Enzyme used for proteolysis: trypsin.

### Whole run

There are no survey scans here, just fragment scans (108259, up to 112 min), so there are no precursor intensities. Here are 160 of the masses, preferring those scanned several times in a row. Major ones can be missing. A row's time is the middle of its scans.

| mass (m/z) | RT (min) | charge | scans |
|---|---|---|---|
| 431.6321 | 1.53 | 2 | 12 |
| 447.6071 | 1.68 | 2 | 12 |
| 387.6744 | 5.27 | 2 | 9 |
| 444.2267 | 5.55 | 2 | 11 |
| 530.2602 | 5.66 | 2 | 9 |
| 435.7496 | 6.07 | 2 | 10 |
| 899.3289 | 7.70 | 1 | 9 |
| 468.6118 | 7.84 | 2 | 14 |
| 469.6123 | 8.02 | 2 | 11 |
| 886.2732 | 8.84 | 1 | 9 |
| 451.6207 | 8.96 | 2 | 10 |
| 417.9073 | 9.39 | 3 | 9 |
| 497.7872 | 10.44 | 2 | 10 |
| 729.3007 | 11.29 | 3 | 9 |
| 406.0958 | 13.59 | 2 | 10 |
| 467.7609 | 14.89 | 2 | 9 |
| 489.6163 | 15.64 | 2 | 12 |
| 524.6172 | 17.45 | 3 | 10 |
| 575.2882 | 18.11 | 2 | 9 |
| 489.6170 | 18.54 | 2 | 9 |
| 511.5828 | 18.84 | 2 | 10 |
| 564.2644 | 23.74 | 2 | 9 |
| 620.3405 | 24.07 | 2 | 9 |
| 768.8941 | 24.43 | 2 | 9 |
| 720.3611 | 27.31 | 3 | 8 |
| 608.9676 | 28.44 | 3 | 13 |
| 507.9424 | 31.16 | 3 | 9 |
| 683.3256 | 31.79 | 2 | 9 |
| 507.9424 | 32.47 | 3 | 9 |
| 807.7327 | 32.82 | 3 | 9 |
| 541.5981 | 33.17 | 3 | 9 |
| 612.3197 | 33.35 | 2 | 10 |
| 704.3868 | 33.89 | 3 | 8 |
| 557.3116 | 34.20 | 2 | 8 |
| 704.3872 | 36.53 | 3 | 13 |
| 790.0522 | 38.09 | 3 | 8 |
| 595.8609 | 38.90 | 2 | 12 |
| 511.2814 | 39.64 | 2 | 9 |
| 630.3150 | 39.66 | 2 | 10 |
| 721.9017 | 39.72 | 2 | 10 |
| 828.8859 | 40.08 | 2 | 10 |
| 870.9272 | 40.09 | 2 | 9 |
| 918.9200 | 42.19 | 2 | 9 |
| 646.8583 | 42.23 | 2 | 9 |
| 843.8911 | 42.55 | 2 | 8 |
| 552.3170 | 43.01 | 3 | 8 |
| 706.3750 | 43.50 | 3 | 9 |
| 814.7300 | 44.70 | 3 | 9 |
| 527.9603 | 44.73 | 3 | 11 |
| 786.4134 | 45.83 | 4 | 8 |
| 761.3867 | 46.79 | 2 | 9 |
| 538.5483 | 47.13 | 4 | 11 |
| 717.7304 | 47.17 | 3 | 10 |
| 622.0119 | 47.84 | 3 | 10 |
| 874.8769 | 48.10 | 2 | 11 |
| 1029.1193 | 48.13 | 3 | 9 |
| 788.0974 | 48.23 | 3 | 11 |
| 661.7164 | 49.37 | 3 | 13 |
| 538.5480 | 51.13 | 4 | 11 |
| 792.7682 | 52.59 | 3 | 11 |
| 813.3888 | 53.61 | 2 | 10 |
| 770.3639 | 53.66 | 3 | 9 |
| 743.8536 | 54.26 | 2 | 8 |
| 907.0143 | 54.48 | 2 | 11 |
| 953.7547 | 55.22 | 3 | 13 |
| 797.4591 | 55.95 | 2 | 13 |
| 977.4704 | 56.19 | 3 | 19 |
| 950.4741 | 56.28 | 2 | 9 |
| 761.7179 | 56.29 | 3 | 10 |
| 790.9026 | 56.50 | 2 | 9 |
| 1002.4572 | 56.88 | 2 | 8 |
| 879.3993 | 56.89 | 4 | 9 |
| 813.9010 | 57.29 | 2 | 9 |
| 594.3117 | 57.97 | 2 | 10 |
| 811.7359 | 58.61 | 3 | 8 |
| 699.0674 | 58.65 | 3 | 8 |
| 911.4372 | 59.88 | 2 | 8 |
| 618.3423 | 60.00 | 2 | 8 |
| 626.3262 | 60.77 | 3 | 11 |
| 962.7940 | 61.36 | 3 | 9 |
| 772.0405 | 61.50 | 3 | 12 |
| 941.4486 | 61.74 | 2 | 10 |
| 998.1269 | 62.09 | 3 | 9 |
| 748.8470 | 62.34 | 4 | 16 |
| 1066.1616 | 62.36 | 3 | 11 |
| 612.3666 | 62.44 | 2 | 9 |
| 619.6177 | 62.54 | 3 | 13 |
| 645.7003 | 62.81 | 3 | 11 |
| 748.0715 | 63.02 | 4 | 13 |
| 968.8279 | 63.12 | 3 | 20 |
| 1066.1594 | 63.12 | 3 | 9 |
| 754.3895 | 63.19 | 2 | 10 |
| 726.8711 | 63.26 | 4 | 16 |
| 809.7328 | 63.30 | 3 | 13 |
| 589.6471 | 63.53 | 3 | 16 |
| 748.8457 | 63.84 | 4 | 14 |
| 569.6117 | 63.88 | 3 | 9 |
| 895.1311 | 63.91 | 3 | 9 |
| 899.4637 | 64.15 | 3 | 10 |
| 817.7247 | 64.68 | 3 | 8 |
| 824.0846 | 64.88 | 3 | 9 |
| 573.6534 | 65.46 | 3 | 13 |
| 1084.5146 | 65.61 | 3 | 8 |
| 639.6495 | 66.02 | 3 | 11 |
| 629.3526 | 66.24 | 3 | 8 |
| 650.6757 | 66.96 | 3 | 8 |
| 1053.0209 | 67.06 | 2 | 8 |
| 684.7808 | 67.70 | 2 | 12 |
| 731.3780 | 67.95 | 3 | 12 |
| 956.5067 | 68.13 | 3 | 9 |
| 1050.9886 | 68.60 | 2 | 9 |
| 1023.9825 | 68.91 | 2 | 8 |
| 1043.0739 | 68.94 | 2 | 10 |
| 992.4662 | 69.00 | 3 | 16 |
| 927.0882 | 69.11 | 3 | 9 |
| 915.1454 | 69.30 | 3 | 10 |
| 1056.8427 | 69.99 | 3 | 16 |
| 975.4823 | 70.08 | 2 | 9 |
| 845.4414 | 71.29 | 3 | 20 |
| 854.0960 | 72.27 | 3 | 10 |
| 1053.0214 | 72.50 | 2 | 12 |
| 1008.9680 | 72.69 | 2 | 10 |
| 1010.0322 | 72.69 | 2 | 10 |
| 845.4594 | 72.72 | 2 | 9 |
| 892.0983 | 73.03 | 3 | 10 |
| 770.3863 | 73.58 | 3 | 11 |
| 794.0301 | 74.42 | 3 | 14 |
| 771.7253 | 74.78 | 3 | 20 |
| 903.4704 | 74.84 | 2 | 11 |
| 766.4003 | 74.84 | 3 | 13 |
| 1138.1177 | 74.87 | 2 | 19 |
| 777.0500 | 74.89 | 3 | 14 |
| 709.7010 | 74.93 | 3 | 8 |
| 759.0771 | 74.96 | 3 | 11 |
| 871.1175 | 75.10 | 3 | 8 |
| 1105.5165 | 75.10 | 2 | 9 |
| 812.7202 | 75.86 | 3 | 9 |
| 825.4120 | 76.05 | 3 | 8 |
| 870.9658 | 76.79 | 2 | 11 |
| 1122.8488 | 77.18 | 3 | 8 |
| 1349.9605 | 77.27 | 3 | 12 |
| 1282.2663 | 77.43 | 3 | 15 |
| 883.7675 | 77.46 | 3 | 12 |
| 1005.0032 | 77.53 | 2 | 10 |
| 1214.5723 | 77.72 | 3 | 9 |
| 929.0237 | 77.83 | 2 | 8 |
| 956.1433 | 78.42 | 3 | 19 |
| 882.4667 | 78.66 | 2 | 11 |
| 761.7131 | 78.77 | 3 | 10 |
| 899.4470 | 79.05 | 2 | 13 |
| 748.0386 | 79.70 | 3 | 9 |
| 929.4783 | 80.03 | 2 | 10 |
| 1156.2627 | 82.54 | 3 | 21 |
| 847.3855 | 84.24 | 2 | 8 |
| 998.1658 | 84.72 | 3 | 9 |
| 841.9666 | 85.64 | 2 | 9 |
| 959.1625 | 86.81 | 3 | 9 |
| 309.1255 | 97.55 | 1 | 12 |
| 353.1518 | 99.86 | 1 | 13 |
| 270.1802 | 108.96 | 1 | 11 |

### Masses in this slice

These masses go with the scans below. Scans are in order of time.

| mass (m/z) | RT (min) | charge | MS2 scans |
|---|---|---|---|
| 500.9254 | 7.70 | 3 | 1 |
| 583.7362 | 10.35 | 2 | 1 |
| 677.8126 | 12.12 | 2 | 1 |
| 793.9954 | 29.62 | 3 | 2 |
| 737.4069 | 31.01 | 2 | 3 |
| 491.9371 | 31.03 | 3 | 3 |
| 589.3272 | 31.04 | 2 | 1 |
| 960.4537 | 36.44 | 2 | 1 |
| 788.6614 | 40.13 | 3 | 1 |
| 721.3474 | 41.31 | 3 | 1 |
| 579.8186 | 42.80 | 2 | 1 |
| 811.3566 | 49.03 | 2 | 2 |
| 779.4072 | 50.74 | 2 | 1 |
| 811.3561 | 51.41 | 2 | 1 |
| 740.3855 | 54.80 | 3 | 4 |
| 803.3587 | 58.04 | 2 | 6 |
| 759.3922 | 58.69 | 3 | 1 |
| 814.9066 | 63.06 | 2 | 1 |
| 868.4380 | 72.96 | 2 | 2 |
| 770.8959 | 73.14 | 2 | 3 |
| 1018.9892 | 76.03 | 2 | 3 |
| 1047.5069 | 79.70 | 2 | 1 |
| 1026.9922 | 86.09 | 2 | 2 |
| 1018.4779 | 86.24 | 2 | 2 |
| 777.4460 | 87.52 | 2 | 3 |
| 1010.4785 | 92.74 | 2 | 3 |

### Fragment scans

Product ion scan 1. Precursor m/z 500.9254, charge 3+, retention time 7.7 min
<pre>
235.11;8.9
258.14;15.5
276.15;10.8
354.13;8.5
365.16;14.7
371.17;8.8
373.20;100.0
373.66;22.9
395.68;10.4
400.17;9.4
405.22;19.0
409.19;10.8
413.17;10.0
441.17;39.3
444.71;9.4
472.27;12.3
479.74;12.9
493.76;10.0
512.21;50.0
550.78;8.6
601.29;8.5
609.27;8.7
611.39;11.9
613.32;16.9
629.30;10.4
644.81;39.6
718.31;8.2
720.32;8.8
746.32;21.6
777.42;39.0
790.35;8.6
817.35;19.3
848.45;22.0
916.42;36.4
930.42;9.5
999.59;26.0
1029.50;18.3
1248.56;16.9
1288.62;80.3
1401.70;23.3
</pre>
Annotated peaks: 258.14: y2-H2O, 276.15: y2, 373.20: y3, 405.22: int PHAV, 441.17: int STDH, 472.27: y4, 479.74: b9 2+, 550.78: y10 2+, 601.29: y11 2+, 613.32: b12 2+, 644.81: y12 2+, 777.42: y7, 848.45: y8, 1029.50: b10, 1288.62: y12, 1401.70: y13
Candidates: {"VISTDHAPHAVPEK": 0.99}

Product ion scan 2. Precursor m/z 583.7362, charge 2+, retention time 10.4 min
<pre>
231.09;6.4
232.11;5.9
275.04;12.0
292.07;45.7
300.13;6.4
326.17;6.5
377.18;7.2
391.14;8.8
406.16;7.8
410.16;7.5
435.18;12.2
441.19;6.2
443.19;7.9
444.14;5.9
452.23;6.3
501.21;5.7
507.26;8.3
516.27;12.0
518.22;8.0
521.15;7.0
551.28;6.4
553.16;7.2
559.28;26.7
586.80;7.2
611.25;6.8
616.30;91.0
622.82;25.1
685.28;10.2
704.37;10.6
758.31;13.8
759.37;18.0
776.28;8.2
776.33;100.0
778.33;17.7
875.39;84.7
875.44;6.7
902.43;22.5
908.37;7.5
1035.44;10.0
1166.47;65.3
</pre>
Annotated peaks: 292.07: b2, 391.14: b3, 518.22: y9 2+, 559.28: y5, 616.30: y6, 758.31: y7-H2O, 776.33: y7, 875.39: y8, 1035.44: y9, 1166.47: precursor
Candidates: {"MC(cam)VC(cam)GPESAR": 0.99}

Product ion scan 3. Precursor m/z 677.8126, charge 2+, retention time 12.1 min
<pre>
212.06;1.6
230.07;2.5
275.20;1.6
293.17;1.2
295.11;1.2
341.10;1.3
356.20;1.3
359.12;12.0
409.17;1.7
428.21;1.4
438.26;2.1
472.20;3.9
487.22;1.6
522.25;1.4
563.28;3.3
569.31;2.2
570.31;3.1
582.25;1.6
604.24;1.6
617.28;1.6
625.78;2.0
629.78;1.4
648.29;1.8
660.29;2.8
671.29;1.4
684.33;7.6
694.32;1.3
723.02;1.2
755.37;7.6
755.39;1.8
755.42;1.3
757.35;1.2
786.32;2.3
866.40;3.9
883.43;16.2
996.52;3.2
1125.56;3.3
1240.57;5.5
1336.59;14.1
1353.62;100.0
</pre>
Annotated peaks: 212.06: b2-H2O, 230.07: b2, 275.20: y2, 341.10: b3-H2O, 359.12: b3, 428.21: int LQAD, 438.26: y3, 472.20: b4, 563.28: y9 2+, 569.31: y4, 582.25: b5-H2O, 671.29: b6, 684.33: y5, 755.37: y6, 786.32: b7, 866.40: y7-NH3, 883.43: y7, 996.52: y8, 1125.56: y9, 1240.57: y10
Candidates: {"NDELQADMYKK": 0.99}

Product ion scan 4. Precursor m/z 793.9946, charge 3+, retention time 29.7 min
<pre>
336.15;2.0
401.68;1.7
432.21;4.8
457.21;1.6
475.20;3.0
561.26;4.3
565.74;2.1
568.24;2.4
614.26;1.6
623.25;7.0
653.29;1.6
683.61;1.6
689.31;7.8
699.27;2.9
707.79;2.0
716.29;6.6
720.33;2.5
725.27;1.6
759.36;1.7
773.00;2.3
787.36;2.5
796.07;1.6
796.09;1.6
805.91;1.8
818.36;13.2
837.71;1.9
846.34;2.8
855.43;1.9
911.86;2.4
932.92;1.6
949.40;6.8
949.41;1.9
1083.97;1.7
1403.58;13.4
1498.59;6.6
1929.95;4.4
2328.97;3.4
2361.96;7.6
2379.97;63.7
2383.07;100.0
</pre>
Annotated peaks: 336.15: y5-H2O 2+, 432.21: y3, 475.20: y7 2+, 561.26: y4, 565.74: b11 2+, 568.24: y8 2+, 623.25: b12 2+, 653.29: b6, 689.31: y5, 699.27: y10 2+, 716.29: b13 2+, 818.36: y6, 846.34: b15 2+, 949.40: y7, 1498.59: y11, 2379.97: precursor
Candidates: {"IGDTHEGTATM(ox)DWMEQEQER": 0.99}

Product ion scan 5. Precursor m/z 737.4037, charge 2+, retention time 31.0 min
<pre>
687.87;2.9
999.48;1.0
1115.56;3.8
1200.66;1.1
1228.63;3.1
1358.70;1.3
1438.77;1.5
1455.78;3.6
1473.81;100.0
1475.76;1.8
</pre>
Annotated peaks: 687.87: y11 2+, 1115.56: b9, 1228.63: b10, 1473.81: precursor
Candidates: {"VQNQIDRFNLVK": 0.90}

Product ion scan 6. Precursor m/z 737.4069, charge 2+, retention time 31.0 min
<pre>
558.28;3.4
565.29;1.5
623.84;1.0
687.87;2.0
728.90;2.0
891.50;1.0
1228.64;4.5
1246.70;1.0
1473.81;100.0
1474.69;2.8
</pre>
Annotated peaks: 558.28: b9 2+, 623.84: y10 2+, 687.87: y11 2+, 728.90: precursor-NH3 2+, 891.50: y7, 1228.64: b10, 1246.70: y10, 1473.81: precursor
Candidates: {"VQNQIDRFNLVK": 0.90}

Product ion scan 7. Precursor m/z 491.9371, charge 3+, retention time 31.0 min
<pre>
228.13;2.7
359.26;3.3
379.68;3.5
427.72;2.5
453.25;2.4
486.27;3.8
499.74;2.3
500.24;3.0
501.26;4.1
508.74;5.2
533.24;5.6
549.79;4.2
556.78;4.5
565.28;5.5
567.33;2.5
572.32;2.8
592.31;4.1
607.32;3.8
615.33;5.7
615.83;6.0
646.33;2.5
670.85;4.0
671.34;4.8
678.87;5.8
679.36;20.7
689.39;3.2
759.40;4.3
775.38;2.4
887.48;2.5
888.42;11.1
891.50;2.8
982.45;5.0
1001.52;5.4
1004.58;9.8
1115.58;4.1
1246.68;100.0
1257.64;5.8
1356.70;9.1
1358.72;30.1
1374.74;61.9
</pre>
Annotated peaks: 359.26: y3, 427.72: b7 2+, 486.27: precursor-NH3 3+, 501.26: b8 2+, 615.33: y10-NH3 2+, 615.83: y10-NH3 2+ isotope, 678.87: y11-H2O 2+, 679.36: y11-NH3 2+, 891.50: y7, 1001.52: b8, 1004.58: y8, 1246.68: y10, 1374.74: y11
Candidates: {"VQNQIDRFNLVK": 0.99}

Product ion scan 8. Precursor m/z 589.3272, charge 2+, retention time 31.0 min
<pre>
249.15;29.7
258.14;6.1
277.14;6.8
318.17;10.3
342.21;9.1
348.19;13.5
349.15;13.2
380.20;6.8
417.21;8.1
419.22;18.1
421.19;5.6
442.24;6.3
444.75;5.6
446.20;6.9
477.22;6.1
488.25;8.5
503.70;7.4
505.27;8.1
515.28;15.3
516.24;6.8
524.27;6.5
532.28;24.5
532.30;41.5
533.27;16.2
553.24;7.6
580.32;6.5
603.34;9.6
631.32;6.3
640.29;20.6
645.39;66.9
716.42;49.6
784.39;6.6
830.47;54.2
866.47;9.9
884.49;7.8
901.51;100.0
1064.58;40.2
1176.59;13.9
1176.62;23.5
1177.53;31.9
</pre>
Annotated peaks: 249.15: a2, 258.14: y5-NH3 2+, 318.17: y3, 348.19: b3, 349.15: int YAN, 419.22: y4, 442.24: y9-H2O 2+, 505.27: a5, 515.28: y5-NH3, 516.24: b5-NH3, 524.27: y10-NH3 2+, 532.30: y5, 533.27: b5, 580.32: precursor-H2O 2+, 645.39: y6, 716.42: y7, 830.47: y8, 884.49: y9-NH3, 901.51: y9, 1064.58: y10
Candidates: {"LYANAILTNGK": 0.99}

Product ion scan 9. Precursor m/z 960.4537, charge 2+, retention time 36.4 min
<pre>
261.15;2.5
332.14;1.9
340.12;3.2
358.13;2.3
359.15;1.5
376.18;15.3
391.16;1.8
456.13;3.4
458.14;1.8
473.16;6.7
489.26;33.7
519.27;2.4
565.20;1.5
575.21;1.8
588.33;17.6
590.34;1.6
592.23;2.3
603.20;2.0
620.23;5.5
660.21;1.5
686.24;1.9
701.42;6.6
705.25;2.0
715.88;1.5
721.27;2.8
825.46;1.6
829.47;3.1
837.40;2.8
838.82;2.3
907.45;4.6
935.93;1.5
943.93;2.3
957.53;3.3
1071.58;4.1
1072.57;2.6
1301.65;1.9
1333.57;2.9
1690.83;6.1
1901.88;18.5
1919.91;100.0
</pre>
Annotated peaks: 340.12: b3-H2O, 358.13: b3, 359.15: y3-NH3, 376.18: y3, 391.16: int QDF, 456.13: b4-NH3, 473.16: b4, 489.26: y4, 588.33: y5, 592.23: a5, 603.20: b5-NH3, 620.23: b5, 701.42: y6, 715.88: y12-NH3 2+, 721.27: b6, 829.47: y7, 837.40: y14-NH3 2+, 957.53: y8, 1071.58: y9, 1690.83: y14, 1919.91: precursor
Candidates: {"NDQDFTQNQQLVLDNK": 0.99}

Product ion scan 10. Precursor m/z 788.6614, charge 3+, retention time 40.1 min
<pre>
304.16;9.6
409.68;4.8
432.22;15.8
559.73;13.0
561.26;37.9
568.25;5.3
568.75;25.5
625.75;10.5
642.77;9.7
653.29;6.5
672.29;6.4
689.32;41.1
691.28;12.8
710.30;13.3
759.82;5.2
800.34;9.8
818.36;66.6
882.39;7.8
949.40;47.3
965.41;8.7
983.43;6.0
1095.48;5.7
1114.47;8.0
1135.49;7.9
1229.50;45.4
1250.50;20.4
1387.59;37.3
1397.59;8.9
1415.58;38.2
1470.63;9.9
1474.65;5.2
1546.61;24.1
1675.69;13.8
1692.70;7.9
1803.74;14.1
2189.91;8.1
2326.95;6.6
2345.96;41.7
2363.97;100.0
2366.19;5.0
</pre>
Relative to scan 4, this peptide measures about 16.00 Da lighter. Recurring here: that scan's b6, y3, y4, y5, y6, y7 and y8 2+. Moved by the same mass, divided by the ion's charge: scan 4's y10 2+ to 691.28.
Annotated peaks: 304.16: y2, 409.68: y6 2+, 432.22: y3, 559.73: y8-NH3 2+, 561.26: y4, 568.25: y8 2+, 625.75: y9 2+, 653.29: b6, 672.29: y5-NH3, 689.32: y5, 691.28: y10 2+, 710.30: b7, 800.34: y6-H2O, 818.36: y6, 882.39: b9, 949.40: y7, 965.41: b10-H2O, 983.43: b10, 1114.47: b11, 1135.49: y8, 1229.50: b12, 1250.50: y9, 1387.59: a13, 1397.59: b13-H2O, 1415.58: b13, 1546.61: b14, 1675.69: b15, 1803.74: b16, 2363.97: precursor
Candidates: {"IGDTHEGTATMDWMEQEQER": 0.99}

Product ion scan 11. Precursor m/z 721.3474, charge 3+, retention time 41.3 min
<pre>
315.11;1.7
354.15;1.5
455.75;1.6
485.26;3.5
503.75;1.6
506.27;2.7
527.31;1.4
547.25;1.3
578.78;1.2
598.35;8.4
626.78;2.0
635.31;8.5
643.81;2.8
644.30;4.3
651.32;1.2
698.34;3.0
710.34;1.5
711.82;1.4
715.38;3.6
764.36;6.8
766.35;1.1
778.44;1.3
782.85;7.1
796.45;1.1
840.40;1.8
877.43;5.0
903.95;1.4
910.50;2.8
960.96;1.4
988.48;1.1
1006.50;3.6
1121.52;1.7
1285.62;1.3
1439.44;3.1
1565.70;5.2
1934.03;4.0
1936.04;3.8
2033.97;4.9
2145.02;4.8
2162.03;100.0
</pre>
Annotated peaks: 455.75: b9 2+, 485.26: b5, 503.75: y8 2+, 506.27: y4, 578.78: b11 2+, 598.35: b6, 626.78: y10 2+, 635.31: y5, 764.36: y6, 778.44: b8-H2O, 782.85: y13 2+, 796.45: b8, 877.43: y7, 910.50: b9, 960.96: y16 2+, 988.48: y8-H2O, 1006.50: y8, 1121.52: y9, 1285.62: b12, 2033.97: y17, 2162.03: precursor
Candidates: {"AGIDKLPTNMDELEEAC(cam)KK": 0.99}

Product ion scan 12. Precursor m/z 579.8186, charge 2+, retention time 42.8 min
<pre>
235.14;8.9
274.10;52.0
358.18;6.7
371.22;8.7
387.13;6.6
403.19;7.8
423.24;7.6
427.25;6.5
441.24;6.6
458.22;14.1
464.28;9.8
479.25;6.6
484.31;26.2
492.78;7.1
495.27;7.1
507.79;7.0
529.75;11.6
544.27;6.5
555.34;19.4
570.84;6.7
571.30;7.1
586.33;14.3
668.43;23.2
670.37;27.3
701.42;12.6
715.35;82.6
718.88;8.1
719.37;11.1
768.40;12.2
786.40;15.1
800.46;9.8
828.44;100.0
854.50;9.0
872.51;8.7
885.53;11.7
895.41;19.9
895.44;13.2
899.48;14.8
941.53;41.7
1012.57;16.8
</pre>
Annotated peaks: 358.18: b7 2+, 427.25: y4-NH3, 458.22: b5, 586.33: b6, 701.42: y6, 715.35: b7, 828.44: b8, 885.53: y8, 941.53: b9, 1012.57: b10
Candidates: {"SADALKEIIAQ": 0.99}

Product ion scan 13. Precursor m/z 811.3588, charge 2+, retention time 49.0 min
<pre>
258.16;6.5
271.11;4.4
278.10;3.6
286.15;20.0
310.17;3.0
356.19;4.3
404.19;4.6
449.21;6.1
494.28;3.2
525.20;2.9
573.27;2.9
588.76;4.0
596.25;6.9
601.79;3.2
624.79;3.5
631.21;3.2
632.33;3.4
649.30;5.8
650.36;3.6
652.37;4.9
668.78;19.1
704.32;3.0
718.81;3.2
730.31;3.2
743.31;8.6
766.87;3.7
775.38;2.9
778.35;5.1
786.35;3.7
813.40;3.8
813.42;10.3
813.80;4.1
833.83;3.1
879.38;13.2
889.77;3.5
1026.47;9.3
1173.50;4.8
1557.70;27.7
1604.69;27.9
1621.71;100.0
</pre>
Annotated peaks: 258.16: a2, 286.15: b2, 449.21: b3, 525.20: int M(ox)FTE, 596.25: b4, 649.30: y6, 668.78: y11 2+, 743.31: b5, 778.35: y7, 879.38: y8, 1026.47: y9, 1173.50: y10, 1621.71: precursor
Candidates: {"WVYM(ox)FTEGNATMR": 0.99}

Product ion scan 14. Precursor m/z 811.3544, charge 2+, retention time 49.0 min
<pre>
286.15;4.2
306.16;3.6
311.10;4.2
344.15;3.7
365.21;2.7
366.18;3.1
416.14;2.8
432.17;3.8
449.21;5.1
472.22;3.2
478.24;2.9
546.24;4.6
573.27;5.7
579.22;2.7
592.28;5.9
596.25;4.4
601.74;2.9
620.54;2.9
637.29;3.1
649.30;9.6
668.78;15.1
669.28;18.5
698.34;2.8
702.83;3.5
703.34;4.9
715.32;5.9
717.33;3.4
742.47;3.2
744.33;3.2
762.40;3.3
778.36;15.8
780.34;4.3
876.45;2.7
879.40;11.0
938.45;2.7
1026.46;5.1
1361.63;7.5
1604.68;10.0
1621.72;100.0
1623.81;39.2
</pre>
The same precursor as scan 13 and at about the same time. Shared peaks include that scan's b3, b4, y6, y7, y8, y9 and y11 2+.
Annotated peaks: 306.16: y2, 449.21: b3, 478.24: y4, 592.28: y5, 596.25: b4, 649.30: y6, 668.78: y11 2+, 669.28: y11 2+ isotope, 778.36: y7, 879.40: y8, 1026.46: y9, 1621.72: precursor
Candidates: {"WVYM(ox)FTEGNATMR": 0.99}

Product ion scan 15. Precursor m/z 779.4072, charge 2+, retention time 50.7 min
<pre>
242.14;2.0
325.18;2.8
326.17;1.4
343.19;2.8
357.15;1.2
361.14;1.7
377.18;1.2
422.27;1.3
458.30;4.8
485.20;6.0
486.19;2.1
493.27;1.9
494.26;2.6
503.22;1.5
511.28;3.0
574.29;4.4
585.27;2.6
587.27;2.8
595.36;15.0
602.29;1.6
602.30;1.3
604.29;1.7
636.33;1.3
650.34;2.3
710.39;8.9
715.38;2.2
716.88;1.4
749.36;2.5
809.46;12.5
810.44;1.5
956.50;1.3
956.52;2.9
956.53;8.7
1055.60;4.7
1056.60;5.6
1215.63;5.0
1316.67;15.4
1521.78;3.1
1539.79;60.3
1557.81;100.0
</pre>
Annotated peaks: 242.14: b2, 325.18: b3-H2O, 326.17: b3-NH3, 343.19: b3, 458.30: y4, 503.22: b4, 585.27: b5-NH3, 595.36: y5, 602.30: b5, 650.34: y11-NH3 2+, 710.39: y6, 715.38: y12 2+, 749.36: b6, 809.46: y7, 956.53: y8, 1055.60: y9, 1056.60: y9 isotope, 1215.63: y10, 1316.67: y11, 1557.81: precursor
Candidates: {"QLTC(cam)VFVDHGLLR": 0.99}

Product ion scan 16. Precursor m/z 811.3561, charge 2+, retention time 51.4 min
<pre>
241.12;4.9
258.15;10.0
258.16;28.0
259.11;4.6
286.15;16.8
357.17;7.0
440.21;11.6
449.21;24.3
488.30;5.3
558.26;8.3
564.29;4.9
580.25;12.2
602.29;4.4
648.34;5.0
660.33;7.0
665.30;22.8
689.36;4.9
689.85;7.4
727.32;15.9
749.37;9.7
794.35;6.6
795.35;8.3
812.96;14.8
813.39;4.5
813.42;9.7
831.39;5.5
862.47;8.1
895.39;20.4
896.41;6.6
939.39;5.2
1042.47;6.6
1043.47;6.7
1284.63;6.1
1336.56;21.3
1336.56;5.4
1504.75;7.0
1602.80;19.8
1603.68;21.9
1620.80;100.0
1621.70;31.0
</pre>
Annotated peaks: 258.16: a2, 286.15: b2, 449.21: b3, 580.25: b4, 665.30: y6, 727.32: b5, 794.35: y7, 831.39: y8-CH4SO, 895.39: y8, 939.39: b7-H2O, 1042.47: y9, 1043.47: y9 isotope, 1336.56: y11, 1621.70: precursor
Candidates: {"WVYMFTEGNATM(ox)R": 0.99}

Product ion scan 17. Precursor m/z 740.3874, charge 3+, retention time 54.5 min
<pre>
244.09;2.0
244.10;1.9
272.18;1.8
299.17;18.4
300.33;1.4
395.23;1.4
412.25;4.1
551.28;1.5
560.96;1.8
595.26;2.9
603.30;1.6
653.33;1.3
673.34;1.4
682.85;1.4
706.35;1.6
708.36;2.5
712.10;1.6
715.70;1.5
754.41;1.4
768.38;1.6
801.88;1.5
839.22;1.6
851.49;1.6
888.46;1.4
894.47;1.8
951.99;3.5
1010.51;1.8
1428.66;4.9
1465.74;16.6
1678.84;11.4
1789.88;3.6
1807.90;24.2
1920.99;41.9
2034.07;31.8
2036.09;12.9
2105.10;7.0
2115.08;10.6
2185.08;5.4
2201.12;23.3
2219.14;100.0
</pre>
Annotated peaks: 244.09: int EN, 299.17: b3, 395.23: b4-NH3, 412.25: b4, 682.85: y12 2+, 708.36: y6, 754.41: b7, 951.99: y17-H2O 2+, 1465.74: y13, 1678.84: y15, 1789.88: y16-H2O, 1807.90: y16, 1920.99: y17, 2034.07: y18, 2105.10: y19, 2219.14: precursor
Candidates: {"NALLENVTLDKDGKIDFADK": 0.90}

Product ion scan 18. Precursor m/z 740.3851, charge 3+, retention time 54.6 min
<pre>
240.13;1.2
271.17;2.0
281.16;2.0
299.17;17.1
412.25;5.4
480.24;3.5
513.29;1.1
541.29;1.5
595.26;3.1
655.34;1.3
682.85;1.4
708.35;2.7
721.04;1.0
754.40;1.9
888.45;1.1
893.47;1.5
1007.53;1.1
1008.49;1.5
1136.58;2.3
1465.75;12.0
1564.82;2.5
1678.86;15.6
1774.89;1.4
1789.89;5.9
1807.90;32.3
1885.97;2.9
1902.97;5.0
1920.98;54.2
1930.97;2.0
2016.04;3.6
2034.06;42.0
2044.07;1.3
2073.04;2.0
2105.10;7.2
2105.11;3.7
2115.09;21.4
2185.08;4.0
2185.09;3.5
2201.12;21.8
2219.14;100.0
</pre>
Same precursor as scan 17 and at about the same time. Shared peaks include that scan's y6, y12 2+, y13, y15, y16, y17, y18 and y19.
Annotated peaks: 281.16: b3-H2O, 299.17: b3, 412.25: b4, 480.24: y4, 541.29: b5, 595.26: y5, 655.34: b6, 682.85: y12 2+, 708.35: y6, 754.40: b7, 893.47: y8, 1008.49: y9, 1136.58: y10, 1465.75: y13, 1564.82: y14, 1678.86: y15, 1789.89: y16-H2O, 1807.90: y16, 1902.97: y17-H2O, 1920.98: y17, 2016.04: y18-H2O, 2034.06: y18, 2073.04: b19, 2105.11: y19, 2219.14: precursor
Candidates: {"NALLENVTLDKDGKIDFADK": 0.99}

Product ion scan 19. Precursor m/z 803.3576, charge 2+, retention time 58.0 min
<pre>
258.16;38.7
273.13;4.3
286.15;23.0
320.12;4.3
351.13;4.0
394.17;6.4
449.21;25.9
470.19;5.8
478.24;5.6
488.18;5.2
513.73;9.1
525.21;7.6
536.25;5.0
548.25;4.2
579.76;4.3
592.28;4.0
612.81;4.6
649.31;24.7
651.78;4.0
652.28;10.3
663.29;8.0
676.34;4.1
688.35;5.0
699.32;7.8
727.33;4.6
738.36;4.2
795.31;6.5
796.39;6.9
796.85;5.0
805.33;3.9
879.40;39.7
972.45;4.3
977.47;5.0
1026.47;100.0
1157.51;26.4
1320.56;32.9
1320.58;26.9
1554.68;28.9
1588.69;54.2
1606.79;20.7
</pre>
Compared with scan 14, this peptide measures about 15.99 Da lighter. The peaks in common include that scan's b3, y4, y5, y6, y8 and y9.
Annotated peaks: 258.16: a2, 449.21: b3, 478.24: y4, 513.73: y9 2+, 592.28: y5, 649.31: y6, 651.78: y11-H2O 2+, 652.28: y11-NH3 2+, 727.33: b5, 879.40: y8, 1026.47: y9, 1157.51: y10, 1320.58: y11
Candidates: {"WVYMFTEGNATMR": 0.99}

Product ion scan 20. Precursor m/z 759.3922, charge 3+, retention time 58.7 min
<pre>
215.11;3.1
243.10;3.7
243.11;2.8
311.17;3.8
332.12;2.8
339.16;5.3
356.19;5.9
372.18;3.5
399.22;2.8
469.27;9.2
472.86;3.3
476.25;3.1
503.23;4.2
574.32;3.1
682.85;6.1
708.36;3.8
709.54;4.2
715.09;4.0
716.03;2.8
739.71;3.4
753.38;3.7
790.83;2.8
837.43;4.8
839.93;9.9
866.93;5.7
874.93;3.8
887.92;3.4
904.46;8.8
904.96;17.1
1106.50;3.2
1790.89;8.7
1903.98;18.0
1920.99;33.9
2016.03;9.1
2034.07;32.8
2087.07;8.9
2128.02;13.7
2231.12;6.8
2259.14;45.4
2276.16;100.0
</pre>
Annotated peaks: 243.11: b2, 356.19: b3, 469.27: b4, 682.85: y12 2+, 708.36: y6, 753.38: precursor-H2O 3+, 839.93: y15 2+, 904.46: y16 2+, 904.96: y16 2+ isotope, 1790.89: y16-NH3, 1903.98: y17-NH3, 1920.99: y17, 2016.03: y18-H2O, 2034.07: y18, 2087.07: y19-H2O, 2276.16: precursor
Candidates: {"(cam)-NALLENVTLDKDGKIDFADK": 0.35}

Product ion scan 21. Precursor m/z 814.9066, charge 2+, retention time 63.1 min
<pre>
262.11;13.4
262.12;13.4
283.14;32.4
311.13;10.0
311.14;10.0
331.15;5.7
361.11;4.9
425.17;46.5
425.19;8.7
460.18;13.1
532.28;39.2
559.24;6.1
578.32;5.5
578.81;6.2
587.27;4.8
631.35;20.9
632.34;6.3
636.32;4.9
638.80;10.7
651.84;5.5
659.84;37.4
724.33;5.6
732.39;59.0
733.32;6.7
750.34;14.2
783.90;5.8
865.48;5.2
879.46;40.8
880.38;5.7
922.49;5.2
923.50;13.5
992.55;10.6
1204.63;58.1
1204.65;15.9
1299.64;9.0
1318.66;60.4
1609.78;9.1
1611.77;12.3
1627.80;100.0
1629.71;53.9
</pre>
Annotated peaks: 262.12: int FN, 283.14: a2, 311.14: b2, 425.19: b3, 532.28: y6, 631.35: y7, 659.84: y13 2+, 732.39: y8, 733.32: b6-NH3, 750.34: b6, 879.46: y9, 880.38: b7-NH3, 992.55: y10, 1204.63: y12, 1318.66: y13
Candidates: {"YFNPDLFTVGGGVSR": 0.99}

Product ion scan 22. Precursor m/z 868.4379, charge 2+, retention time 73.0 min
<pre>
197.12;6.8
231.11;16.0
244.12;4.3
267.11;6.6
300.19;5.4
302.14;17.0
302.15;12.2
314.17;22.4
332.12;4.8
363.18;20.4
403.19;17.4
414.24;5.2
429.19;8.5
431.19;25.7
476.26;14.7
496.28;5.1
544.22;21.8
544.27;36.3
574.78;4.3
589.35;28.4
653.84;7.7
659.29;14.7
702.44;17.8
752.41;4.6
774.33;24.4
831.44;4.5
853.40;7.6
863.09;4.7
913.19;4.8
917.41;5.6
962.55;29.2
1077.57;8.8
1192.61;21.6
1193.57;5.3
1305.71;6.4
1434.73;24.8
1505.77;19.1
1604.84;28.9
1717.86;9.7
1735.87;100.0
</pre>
Annotated peaks: 244.12: y2-H2O, 363.18: y3, 431.19: b4, 476.26: y4, 544.27: b5, 589.35: y5, 659.29: b6, 702.44: y6, 774.33: b7, 962.55: y8, 1077.57: y9, 1192.61: y10, 1305.71: y11, 1604.84: y14, 1735.87: precursor
Candidates: {"MEAVLDDPYILITDK": 0.99}

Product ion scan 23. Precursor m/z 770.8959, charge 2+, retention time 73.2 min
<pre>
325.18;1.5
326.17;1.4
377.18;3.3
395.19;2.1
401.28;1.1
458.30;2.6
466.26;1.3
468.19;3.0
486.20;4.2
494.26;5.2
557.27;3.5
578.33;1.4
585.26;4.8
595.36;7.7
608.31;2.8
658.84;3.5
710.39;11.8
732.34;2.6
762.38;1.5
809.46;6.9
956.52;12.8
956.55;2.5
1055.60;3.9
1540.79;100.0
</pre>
Compared with scan 15, this peptide measures about 17.02 Da lighter. Shared peaks include scan 15's y4, y5, y6, y7, y8 and y9. Moved by the same mass: that scan's b3 to 326.17, b4 to 486.20, b6 to 732.34.
Annotated peaks: 326.17: b3, 401.28: y3, 458.30: y4, 468.19: b4-H2O, 486.20: b4, 557.27: a5, 578.33: y5-NH3, 585.26: b5, 595.36: y5, 608.31: y10 2+, 658.84: y11 2+, 710.39: y6, 732.34: b6, 762.38: precursor-NH3 2+, 809.46: y7, 956.52: y8, 1055.60: y9, 1540.79: precursor
Candidates: {"(pyro)-QLTC(cam)VFVDHGLLR": 0.99}

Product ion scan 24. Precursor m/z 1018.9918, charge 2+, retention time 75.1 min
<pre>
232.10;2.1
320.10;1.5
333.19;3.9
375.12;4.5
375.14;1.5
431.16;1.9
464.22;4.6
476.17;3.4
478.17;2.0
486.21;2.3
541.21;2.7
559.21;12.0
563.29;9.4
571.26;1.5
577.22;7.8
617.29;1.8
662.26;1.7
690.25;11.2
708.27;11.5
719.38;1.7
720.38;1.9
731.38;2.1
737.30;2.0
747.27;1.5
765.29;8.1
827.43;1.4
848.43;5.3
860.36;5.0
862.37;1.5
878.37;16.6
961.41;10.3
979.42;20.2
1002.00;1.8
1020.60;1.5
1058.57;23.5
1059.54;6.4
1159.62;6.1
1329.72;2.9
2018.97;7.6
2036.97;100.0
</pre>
Annotated peaks: 333.19: y3, 464.22: y4, 559.21: b5-H2O, 563.29: y5, 577.22: b5, 690.25: b6-H2O, 708.27: b6, 719.38: y7, 737.30: a7, 747.27: b7-H2O, 765.29: b7, 848.43: y8, 860.36: b8-H2O, 878.37: b8, 961.41: b9-H2O, 979.42: b9, 1058.57: y10, 1159.62: y11, 1329.72: y13, 2036.97: precursor
Candidates: {"C(cam)VDTTMGLTPLEGVVMGTR": 0.99}

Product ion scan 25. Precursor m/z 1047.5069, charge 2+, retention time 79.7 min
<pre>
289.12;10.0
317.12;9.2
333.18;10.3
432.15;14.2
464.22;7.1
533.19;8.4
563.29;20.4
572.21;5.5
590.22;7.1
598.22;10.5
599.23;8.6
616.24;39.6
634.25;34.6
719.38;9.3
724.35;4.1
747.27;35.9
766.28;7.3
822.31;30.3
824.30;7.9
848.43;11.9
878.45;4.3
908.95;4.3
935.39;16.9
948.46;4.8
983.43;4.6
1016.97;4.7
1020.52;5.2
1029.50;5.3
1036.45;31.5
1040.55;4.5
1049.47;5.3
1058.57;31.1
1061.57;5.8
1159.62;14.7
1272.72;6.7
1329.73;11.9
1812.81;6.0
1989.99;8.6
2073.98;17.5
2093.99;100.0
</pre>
Compared with scan 24, this peptide measures about 57.03 Da heavier. Recurring here: that scan's y3, y4, y5, y7, y8, y10, y11 and y13. Moved by the same mass: that scan's b5 to 634.25, b7 to 822.31, b8 to 935.39, b9 to 1036.45.
Annotated peaks: 317.12: b2, 333.18: y3, 432.15: b3, 464.22: y4, 533.19: b4, 563.29: y5, 616.24: b5-H2O, 634.25: b5, 719.38: y7, 747.27: b6-H2O, 822.31: b7, 848.43: y8, 935.39: b8, 1036.45: b9, 1040.55: y10-H2O, 1058.57: y10, 1159.62: y11, 1272.72: y12, 1329.73: y13, 2093.99: precursor
Candidates: {"(cam)-C(cam)VDTTMGLTPLEGVVMGTR": 0.75}

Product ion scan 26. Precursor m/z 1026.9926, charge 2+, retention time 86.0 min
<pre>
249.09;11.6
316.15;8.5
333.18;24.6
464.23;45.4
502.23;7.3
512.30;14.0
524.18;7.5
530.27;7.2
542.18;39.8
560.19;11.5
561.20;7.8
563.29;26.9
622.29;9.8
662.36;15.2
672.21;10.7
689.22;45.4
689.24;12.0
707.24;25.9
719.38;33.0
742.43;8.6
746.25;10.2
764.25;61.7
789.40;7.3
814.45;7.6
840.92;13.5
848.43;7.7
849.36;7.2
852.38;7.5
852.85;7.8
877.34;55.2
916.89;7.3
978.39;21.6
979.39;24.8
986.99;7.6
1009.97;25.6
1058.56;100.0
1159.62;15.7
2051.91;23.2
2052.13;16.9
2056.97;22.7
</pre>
Against scan 24, the neutral mass is about 16.00 Da heavier. Shared peaks include that scan's y3, y4, y5, y7, y8, y10 and y11.
Annotated peaks: 333.18: y3, 464.23: y4, 563.29: y5, 662.36: y6, 719.38: y7, 789.40: y15 2+, 848.43: y8, 1058.56: y10, 1159.62: y11
Candidates: {"C(cam)VDTTM(ox)GLTPLEGVVMGTR": 0.99}

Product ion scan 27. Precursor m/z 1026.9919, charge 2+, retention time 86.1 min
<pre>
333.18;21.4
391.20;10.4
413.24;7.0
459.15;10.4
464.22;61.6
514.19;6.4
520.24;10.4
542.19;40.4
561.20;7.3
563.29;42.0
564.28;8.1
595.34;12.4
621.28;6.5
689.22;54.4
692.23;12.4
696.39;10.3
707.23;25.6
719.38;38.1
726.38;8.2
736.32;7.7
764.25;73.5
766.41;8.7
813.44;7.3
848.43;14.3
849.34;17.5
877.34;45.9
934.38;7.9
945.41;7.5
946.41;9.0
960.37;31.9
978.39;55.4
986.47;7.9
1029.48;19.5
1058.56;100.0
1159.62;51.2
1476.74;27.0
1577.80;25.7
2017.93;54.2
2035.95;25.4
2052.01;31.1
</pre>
Same precursor as scan 26 and at about the same time. Recurring here: that scan's y4, y5, y7, y8, y10 and y11.
Annotated peaks: 464.22: y4, 563.29: y5, 595.34: int PLEGVV, 719.38: y7, 848.43: y8, 1058.56: y10, 1159.62: y11, 1476.74: y14, 1577.80: y15
Candidates: {"C(cam)VDTTM(ox)GLTPLEGVVMGTR": 0.90}

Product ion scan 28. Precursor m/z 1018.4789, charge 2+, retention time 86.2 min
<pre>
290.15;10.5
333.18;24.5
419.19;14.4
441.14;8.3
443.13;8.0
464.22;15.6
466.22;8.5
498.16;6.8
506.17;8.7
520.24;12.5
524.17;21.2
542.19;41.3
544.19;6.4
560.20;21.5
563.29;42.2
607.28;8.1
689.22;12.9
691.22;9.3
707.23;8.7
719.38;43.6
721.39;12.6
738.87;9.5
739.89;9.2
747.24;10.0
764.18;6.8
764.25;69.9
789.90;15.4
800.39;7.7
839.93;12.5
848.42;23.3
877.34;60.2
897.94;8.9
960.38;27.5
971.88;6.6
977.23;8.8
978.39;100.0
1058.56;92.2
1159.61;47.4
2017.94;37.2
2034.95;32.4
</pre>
Compared with scan 27, this peptide measures about 17.03 Da lighter. Shared peaks include that scan's y4, y5, y7, y8, y10 and y11.
Annotated peaks: 333.18: y3, 419.19: int TM(ox)GL, 441.14: b4-H2O, 464.22: y4, 542.19: b5-H2O, 560.20: b5, 563.29: y5, 689.22: b6-H2O, 707.23: b6, 719.38: y7, 738.87: y14 2+, 764.25: b7, 839.93: y16 2+, 848.42: y8, 877.34: b8, 960.38: b9-H2O, 978.39: b9, 1058.56: y10, 1159.61: y11
Candidates: {"C(pyrocam)VDTTM(ox)GLTPLEGVVMGTR": 0.70}

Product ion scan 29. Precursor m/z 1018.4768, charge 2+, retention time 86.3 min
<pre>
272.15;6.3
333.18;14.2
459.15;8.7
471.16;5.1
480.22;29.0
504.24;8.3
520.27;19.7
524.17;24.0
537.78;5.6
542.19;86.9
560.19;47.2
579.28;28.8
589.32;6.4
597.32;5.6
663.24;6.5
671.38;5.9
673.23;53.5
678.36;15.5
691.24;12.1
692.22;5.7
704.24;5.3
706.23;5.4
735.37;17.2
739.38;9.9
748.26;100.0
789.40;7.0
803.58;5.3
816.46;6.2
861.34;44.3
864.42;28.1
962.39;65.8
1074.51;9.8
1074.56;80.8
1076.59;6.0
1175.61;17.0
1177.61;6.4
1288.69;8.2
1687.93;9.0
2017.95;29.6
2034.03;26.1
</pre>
Annotated peaks: 333.18: y3, 459.15: b4, 480.22: y4, 537.78: y10 2+, 542.19: b5-H2O, 560.19: b5, 579.28: y5, 663.24: a6, 673.23: b6-H2O, 678.36: y6, 691.24: b6, 735.37: y7, 748.26: b7, 789.40: y15 2+, 861.34: b8, 864.42: y8, 962.39: b9, 1074.56: y10, 1175.61: y11, 1288.69: y12
Candidates: {"C(pyrocam)VDTTMGLTPLEGVVM(ox)GTR": 0.70}

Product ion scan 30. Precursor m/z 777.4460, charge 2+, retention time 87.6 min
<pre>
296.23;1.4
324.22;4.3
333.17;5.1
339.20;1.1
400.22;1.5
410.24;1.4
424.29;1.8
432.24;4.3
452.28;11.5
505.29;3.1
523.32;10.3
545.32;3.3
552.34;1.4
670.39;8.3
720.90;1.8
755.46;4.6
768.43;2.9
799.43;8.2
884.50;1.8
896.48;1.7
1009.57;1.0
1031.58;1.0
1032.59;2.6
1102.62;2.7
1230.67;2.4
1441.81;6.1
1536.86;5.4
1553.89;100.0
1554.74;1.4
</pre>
Annotated peaks: none made
Candidates: no confident match

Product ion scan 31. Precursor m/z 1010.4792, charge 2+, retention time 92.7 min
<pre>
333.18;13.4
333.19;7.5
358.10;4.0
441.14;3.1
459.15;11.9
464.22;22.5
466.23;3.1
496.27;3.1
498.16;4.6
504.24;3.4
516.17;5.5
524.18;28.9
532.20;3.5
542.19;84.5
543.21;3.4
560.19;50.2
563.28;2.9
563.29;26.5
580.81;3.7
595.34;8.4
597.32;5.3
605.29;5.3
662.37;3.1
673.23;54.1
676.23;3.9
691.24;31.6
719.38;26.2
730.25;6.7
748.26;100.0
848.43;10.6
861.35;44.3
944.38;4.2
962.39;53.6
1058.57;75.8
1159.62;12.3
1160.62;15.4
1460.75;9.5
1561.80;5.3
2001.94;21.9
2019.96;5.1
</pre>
Compared with scan 24, this peptide measures about 17.03 Da lighter. Recurring here: scan 24's y3, y4, y5, y7, y8, y10 and y11. Shifted by that mass: scan 24's b5 to 560.19, b6 to 691.24, b7 to 748.26, b8 to 861.35, b9 to 962.39.
Annotated peaks: 333.19: y3, 441.14: b4-H2O, 459.15: b4, 464.22: y4, 496.27: int PLEGV, 532.20: a5, 542.19: b5-H2O, 560.19: b5, 563.29: y5, 595.34: int PLEGVV, 662.37: y6, 673.23: b6-H2O, 691.24: b6, 719.38: y7, 730.25: b7-H2O, 748.26: b7, 848.43: y8, 861.35: b8, 944.38: b9-H2O, 962.39: b9, 1058.57: y10, 1159.62: y11, 1160.62: y11 isotope, 1460.75: y14, 1561.80: y15
Candidates: {"C(pyrocam)VDTTMGLTPLEGVVMGTR": 0.70}

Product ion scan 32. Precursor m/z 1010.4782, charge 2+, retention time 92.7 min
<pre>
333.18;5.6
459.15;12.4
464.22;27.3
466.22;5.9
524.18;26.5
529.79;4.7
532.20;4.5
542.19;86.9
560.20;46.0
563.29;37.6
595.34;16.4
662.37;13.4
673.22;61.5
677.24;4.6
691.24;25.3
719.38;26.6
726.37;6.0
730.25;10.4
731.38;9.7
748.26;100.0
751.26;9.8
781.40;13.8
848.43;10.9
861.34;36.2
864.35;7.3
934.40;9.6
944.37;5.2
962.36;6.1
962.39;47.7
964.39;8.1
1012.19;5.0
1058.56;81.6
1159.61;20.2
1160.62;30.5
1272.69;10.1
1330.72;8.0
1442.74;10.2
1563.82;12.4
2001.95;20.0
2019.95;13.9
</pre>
Compared with scan 24, the neutral mass is about 17.03 Da lighter. Recurring here: scan 24's y4, y5, y7, y8, y10 and y11. Shifted by that mass: scan 24's b5 to 560.20, b6 to 691.24, b7 to 748.26, b8 to 861.34, b9 to 962.39.
Annotated peaks: 459.15: b4, 464.22: y4, 529.79: y10 2+, 542.19: b5-H2O, 560.20: b5, 563.29: y5, 662.37: y6, 673.22: b6-H2O, 691.24: b6, 719.38: y7, 730.25: b7-H2O, 748.26: b7, 781.40: y15 2+, 848.43: y8, 861.34: b8, 934.40: a9, 944.37: b9-H2O, 962.39: b9, 1058.56: y10, 1159.61: y11, 1272.69: y12, 1442.74: y14-H2O, 2019.95: precursor
Candidates: {"C(pyrocam)VDTTMGLTPLEGVVMGTR": 0.70}

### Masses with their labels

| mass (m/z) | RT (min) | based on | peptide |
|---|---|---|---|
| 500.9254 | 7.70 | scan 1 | VISTDHAPHAVPEK |
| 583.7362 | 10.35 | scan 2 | MC(cam)VC(cam)GPESAR |
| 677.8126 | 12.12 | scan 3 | NDELQADMYKK |
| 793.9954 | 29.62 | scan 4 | IGDTHEGTATM(ox)DWMEQEQER |
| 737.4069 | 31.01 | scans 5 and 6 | VQNQIDRFNLVK |
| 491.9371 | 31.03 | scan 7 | VQNQIDRFNLVK |
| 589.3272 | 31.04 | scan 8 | LYANAILTNGK |
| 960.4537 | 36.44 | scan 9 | NDQDFTQNQQLVLDNK |
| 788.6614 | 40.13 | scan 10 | IGDTHEGTATMDWMEQEQER |
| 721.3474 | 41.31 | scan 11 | AGIDKLPTNMDELEEAC(cam)KK |
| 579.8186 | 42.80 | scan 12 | SADALKEIIAQ |
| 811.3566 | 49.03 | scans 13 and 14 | WVYM(ox)FTEGNATMR |
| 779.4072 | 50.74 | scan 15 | QLTC(cam)VFVDHGLLR |
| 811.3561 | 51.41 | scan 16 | WVYMFTEGNATM(ox)R |
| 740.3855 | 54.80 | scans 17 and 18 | NALLENVTLDKDGKIDFADK |
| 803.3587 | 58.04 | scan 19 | WVYMFTEGNATMR |
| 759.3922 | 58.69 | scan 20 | (cam)-NALLENVTLDKDGKIDFADK (only a guess) |
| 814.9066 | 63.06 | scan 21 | YFNPDLFTVGGGVSR |
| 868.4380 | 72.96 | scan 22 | MEAVLDDPYILITDK |
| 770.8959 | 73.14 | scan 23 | (pyro)-QLTC(cam)VFVDHGLLR |
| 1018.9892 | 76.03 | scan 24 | C(cam)VDTTMGLTPLEGVVMGTR |
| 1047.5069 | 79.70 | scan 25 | (cam)-C(cam)VDTTMGLTPLEGVVMGTR (uncertain) |
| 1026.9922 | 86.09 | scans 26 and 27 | C(cam)VDTTM(ox)GLTPLEGVVMGTR |
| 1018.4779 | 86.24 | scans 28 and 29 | C(pyrocam)VDTTM(ox)GLTPLEGVVMGTR (uncertain) |
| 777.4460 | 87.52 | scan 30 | unknown |
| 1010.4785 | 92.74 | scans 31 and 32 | C(pyrocam)VDTTMGLTPLEGVVMGTR (uncertain) |